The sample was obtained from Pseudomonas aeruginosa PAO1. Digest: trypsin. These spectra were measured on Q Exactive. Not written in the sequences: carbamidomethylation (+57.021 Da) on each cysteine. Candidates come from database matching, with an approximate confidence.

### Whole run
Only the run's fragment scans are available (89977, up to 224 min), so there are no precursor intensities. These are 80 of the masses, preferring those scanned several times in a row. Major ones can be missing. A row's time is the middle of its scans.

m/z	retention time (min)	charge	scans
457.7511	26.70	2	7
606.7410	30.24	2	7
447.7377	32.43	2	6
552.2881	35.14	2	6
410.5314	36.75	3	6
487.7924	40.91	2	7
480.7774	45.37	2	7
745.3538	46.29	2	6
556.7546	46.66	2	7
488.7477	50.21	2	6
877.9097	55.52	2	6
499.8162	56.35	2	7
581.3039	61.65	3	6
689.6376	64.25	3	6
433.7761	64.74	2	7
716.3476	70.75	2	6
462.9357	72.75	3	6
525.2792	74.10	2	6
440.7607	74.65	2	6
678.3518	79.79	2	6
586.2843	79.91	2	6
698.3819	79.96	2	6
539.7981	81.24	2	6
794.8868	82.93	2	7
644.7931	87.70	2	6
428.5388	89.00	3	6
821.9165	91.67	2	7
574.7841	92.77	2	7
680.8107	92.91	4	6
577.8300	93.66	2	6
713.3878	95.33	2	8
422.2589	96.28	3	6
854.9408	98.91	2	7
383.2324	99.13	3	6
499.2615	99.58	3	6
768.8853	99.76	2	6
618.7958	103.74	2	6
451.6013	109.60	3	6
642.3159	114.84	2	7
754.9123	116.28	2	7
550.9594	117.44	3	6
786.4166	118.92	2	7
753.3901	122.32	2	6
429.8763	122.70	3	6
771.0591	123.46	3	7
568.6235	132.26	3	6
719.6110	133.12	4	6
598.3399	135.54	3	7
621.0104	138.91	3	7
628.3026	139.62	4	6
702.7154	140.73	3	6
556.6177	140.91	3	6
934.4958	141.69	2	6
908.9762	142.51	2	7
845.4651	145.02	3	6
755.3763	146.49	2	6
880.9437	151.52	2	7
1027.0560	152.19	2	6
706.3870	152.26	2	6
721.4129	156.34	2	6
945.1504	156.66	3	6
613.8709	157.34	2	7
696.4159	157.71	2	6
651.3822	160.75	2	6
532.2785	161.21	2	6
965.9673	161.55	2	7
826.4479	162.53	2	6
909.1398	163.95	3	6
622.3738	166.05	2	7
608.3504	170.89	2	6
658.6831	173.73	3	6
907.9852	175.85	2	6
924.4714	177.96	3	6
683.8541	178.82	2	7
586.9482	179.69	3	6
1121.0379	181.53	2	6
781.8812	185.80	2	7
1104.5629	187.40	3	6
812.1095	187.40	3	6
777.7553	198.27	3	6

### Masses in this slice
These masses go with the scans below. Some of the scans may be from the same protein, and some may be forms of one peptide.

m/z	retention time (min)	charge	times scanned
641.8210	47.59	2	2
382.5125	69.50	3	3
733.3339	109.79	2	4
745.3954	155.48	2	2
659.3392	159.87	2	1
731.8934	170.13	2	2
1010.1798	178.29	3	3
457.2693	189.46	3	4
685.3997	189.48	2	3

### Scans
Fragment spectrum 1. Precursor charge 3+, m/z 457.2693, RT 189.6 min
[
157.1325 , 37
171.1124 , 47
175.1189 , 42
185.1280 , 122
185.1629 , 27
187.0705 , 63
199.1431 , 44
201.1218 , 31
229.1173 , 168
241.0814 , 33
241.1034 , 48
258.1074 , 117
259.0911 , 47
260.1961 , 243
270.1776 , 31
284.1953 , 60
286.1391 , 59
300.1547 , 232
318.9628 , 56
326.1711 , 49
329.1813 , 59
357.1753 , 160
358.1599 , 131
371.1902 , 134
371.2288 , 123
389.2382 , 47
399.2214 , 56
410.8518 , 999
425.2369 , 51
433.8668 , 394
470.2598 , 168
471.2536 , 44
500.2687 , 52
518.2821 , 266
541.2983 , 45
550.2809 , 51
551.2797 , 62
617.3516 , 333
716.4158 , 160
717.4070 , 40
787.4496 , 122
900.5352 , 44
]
Likeliest peptide: IADAVLAVVEELK, probability 99%
Assignments: y2 +LK = 260.20 | y3 +E = 389.24 | y4 +E = 518.28 | y5 +V = 617.35 | y6 +V = 716.42 | y7 +A = 787.45 | y8 +L = 900.54 | b2 +IA = 185.13 | b3 +D = 300.15 | b4 +A = 371.19 | b5 +V = 470.26 | y3-18 = 371.23 | y4-18 = 500.27 | a2 = 157.13 | internal-AV = 171.11 | internal-AD = 187.07 | internal-VV = 199.14 | internal-VE-28 = 201.12 | internal-VE = 229.12 | internal-EE-18 = 241.08 | internal-ADA = 258.11 | internal-EE = 259.09 | internal-AVL = 284.20 | internal-DAV = 286.14 | internal-ADAV = 357.18 | internal-VEE = 358.16 | internal-DAVL = 399.22

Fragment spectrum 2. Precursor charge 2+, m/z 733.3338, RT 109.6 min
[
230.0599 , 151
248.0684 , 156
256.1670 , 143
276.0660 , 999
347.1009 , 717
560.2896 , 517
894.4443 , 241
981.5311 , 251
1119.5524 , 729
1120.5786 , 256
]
Likeliest peptide: CDAPQNLEDLYK, probability 90%
Assignments: y7 = 894.44 | y9 +PQ = 1119.55 | y9^2 = 560.29 | b2 +CD = 276.07 | b3 +A = 347.10 | a2 = 248.07

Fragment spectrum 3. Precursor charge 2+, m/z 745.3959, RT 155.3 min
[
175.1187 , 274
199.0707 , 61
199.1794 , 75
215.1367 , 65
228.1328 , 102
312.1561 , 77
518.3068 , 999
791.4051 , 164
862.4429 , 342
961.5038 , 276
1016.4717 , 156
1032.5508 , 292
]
Likeliest peptide: VGLGMAVASADPFVR, probability 90%
Assignments: y1 +R = 175.12 | y4 +PFV = 518.31 | y7 +SAD = 791.41 | y8 +A = 862.44 | y9 +V = 961.50 | y10 +A = 1032.55 | internal-GLG = 228.13

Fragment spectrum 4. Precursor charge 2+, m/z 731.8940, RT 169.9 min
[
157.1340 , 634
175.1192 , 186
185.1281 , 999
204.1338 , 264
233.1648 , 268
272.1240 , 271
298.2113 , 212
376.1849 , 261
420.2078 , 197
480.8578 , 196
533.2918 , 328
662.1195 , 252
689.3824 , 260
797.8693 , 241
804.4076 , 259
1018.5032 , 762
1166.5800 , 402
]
Likeliest peptide: LAIFDVDGVLTDGK, probability 99%
Assignments: y2 +GK = 204.13 | y4 +TD = 420.21 | y5 +L = 533.29 | y7 +GV = 689.38 | y8 +D = 804.41 | y10 +DV = 1018.50 | b2 +LA = 185.13 | b3 +I = 298.21 | a2 = 157.13 | internal-VDG = 272.12 | internal-IFD = 376.18

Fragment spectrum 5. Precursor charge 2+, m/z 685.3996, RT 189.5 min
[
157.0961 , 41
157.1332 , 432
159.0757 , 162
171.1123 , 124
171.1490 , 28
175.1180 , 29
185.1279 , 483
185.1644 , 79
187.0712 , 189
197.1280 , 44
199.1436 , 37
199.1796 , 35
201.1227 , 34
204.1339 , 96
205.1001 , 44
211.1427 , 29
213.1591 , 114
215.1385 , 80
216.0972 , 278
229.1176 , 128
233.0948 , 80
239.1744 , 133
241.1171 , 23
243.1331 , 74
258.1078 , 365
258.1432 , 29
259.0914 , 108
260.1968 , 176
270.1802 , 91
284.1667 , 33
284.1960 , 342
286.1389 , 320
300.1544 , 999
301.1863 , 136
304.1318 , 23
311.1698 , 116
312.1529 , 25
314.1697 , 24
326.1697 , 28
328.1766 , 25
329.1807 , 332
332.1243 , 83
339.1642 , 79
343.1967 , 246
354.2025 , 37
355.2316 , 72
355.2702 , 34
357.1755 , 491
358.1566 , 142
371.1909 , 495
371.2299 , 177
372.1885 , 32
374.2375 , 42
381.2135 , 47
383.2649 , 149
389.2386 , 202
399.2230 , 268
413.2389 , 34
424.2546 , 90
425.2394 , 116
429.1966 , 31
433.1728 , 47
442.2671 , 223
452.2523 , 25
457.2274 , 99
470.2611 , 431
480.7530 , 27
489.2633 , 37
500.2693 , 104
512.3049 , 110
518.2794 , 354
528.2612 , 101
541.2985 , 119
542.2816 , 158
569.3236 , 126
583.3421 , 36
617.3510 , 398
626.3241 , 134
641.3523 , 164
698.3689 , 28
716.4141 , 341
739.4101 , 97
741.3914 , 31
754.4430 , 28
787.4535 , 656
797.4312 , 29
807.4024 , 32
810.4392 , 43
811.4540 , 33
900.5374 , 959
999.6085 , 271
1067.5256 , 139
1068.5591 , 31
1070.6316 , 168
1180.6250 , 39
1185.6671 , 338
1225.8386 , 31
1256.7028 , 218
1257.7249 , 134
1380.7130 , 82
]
Same neutral mass as scan 1, at another charge and at about the same time. The peaks in common include that scan's b5, y2, y3, y4, y5, y6, y7 and y8.
Likeliest peptide: IADAVLAVVEELK, probability 99%
Assignments: y2 +LK = 260.20 | y3 +E = 389.24 | y4 +E = 518.28 | y5 +V = 617.35 | y6 +V = 716.41 | y7 +A = 787.45 | y8 +L = 900.54 | y9 +V = 999.61 | y10 +A = 1070.63 | y11 +D = 1185.67 | y12 +A = 1256.70 | b2 +IA = 185.13 | b3 +D = 300.15 | b4 +A = 371.19 | b5 +V = 470.26 | b6 +L = 583.34 | y3-18 = 371.23 | y4-18 = 500.27 | b5-18 = 452.25 | a2 = 157.13 | a4 = 343.20 | a5 = 442.27 | internal-AD-28 = 159.08 | internal-AV = 171.11 | internal-VV-28 = 171.15 | internal-VL-28 = 185.16 | internal-AD = 187.07 | internal-VV = 199.14 | internal-VE-28 = 201.12 | internal-VL = 213.16 | internal-EL-28 = 215.14 | internal-VE = 229.12 | internal-EL = 243.13 | internal-ADA = 258.11 | internal-EE = 259.09 | internal-AVV = 270.18 | internal-AVL = 284.20 | internal-DAV = 286.14 | internal-AVLA = 355.23 | internal-ADAV = 357.18 | internal-VEE = 358.16 | internal-VLAV = 383.26 | internal-DAVL = 399.22 | internal-VVEE = 457.23

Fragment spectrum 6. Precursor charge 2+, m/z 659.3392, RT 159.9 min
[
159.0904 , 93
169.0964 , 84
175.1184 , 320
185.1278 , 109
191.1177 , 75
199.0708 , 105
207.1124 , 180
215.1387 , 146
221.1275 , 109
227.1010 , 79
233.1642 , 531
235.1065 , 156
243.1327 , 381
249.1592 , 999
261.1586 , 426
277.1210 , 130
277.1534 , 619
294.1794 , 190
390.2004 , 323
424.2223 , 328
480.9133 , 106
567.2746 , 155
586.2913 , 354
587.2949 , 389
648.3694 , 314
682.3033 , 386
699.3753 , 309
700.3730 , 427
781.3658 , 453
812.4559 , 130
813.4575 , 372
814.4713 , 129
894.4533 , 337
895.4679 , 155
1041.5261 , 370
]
Likeliest peptide: LYFLVDGSEFK, probability 99%
Assignments: y2 +FK = 294.18 | y5 +GSE = 567.27 | y6 +D = 682.30 | y7 +V = 781.37 | y8 +L = 894.45 | y9 +F = 1041.53 | b2 +LY = 277.15 | b3 +F = 424.22 | a2 = 249.16
Probable second peptide in the scan: IFELILPEANR/2 at m/z 657.87, with y1 = 175.12 | b2 = 261.16 | b3 = 390.20 | y5 = 586.29 | y6 = 699.38 | y7 = 812.46

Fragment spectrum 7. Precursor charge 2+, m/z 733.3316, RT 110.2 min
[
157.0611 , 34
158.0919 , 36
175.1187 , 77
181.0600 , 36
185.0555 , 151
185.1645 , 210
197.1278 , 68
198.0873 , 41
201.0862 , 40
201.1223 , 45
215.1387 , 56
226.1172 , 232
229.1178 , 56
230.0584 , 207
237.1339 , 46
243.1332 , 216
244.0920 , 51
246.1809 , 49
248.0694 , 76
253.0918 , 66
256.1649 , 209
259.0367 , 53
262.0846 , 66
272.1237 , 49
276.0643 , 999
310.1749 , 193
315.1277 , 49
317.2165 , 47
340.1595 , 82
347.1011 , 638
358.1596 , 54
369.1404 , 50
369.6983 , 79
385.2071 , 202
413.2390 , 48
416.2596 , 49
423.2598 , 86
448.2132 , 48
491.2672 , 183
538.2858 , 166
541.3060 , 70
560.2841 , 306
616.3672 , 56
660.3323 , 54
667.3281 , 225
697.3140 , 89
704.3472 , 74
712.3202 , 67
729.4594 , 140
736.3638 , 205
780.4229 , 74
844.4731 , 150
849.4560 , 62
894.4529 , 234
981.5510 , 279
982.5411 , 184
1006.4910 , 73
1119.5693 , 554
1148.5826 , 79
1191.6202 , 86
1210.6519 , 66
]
The same precursor as scan 2. The peaks in common include that scan's b2, b3, y7, y9 and y9^2.
Likeliest peptide: CDAPQNLEDLYK, probability 99%
Assignments: y2 +YK = 310.17 | y3 +L = 423.26 | y4 +D = 538.29 | y5 +E = 667.33 | y7 +NL = 894.45 | y9 +PQ = 1119.57 | y9^2 = 560.28 | b2 +CD = 276.06 | b3 +A = 347.10 | a2 = 248.07 | internal-DL-28 = 201.12 | internal-LE-28 = 215.14 | internal-PQ = 226.12 | internal-DL = 229.12 | internal-LE = 243.13 | internal-PQN = 340.16 | internal-LED = 358.16 | internal-PQNLED = 697.31
Probable second peptide in the scan: AAIEVHDIGLEAVK/2 at m/z 732.91, with y2 = 246.18 | b3 = 256.16 | y3 = 317.22 | b4 = 385.21 | y6 = 616.37 | b7 = 736.36 | y8 = 844.47

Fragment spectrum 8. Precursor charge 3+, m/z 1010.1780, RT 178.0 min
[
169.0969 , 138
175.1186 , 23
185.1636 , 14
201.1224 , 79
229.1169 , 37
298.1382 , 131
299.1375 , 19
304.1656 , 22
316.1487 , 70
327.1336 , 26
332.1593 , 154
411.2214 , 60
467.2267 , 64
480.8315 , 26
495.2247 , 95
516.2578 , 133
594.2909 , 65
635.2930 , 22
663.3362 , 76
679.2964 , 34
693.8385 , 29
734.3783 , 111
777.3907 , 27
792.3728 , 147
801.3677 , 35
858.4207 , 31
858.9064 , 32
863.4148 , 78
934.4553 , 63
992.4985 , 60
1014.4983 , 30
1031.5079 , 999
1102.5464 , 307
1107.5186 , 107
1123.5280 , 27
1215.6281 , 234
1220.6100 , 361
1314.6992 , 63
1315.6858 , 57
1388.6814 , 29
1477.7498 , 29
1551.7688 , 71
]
Likeliest peptide: DISLPNMQHAIPAYYVIAPAEASSNLSR, probability 99%
Assignments: y1 +R = 175.12 | y6 = 663.34 | y7 +A = 734.38 | y8 +E = 863.41 | y9 +A = 934.46 | y10 +P = 1031.51 | y10^2 = 516.26 | y11 +A = 1102.55 | y12 +I = 1215.63 | y13 +V = 1314.70 | y14 +Y = 1477.75 | b2 +DI = 229.12 | b3 +S = 316.15 | b10 = 1107.52 | b11 +I = 1220.61 | b13 +PA = 1388.68 | b14 +Y = 1551.77 | b3-18 = 298.14 | b4-18 = 411.22 | a2 = 201.12 | internal-PA = 169.10 | internal-YY-28 = 299.14 | internal-YY = 327.13 | internal-PAY = 332.16 | internal-PAYY = 495.22 | internal-PAYYV = 594.29 | internal-PNMQHA = 679.30

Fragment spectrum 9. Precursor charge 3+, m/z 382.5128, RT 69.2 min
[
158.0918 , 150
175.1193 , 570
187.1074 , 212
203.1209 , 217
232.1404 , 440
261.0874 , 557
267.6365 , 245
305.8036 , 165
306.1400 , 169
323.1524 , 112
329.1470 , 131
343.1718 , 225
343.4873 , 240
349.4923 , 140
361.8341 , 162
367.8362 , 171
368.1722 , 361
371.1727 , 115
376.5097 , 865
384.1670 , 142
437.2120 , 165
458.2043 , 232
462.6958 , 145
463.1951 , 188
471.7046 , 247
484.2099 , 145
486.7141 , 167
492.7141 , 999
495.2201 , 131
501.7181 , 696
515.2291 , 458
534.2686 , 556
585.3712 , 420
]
Likeliest peptide: none found

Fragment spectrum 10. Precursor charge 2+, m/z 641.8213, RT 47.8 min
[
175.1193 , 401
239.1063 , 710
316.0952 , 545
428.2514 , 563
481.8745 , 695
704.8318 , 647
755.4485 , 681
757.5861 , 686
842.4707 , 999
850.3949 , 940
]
Likeliest peptide: SDTHSAAELPVR, probability 70% / other, probability 30%
Assignments: y1 +R = 175.12 | y7 = 755.45 | y8 +S = 842.47

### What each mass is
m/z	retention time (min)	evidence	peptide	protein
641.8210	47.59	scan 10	SDTHSAAELPVR (uncertain)	3-deoxy-D-manno-octulosonate 8-phosphate phosphatase KdsC (Q9HVV9), if the peptide is right
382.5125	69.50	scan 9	unassigned	-
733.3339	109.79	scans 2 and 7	CDAPQNLEDLYK	gatA
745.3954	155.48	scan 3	VGLGMAVASADPFVR	3-deoxy-D-manno-octulosonate 8-phosphate phosphatase KdsC (Q9HVV9)
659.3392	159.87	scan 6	LYFLVDGSEFK	3-deoxy-D-manno-octulosonate 8-phosphate phosphatase KdsC (Q9HVV9)
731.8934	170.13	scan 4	LAIFDVDGVLTDGK	3-deoxy-D-manno-octulosonate 8-phosphate phosphatase KdsC (Q9HVV9)
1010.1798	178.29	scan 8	DISLPNMQHAIPAYYVIAPAEASSNLSR	gatA
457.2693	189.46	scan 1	IADAVLAVVEELK	gatA
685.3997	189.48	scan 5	IADAVLAVVEELK	gatA

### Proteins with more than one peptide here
- Scans 1, 2, 5, 7 and 8: 3 peptides of Glutamyl-tRNA(Gln) amidotransferase subunit A (gatA, Q9HVT8). These scans cover residues 274-286, 294-321 and 331-342 of its 484 residues.
- Scans 3, 4 and 6: 3 peptides of 3-deoxy-D-manno-octulosonate 8-phosphate phosphatase KdsC (PA4458, Q9HVV9). These scans cover residues 19-43 and 127-141 of its 179 residues. Scan 10 may belong here too.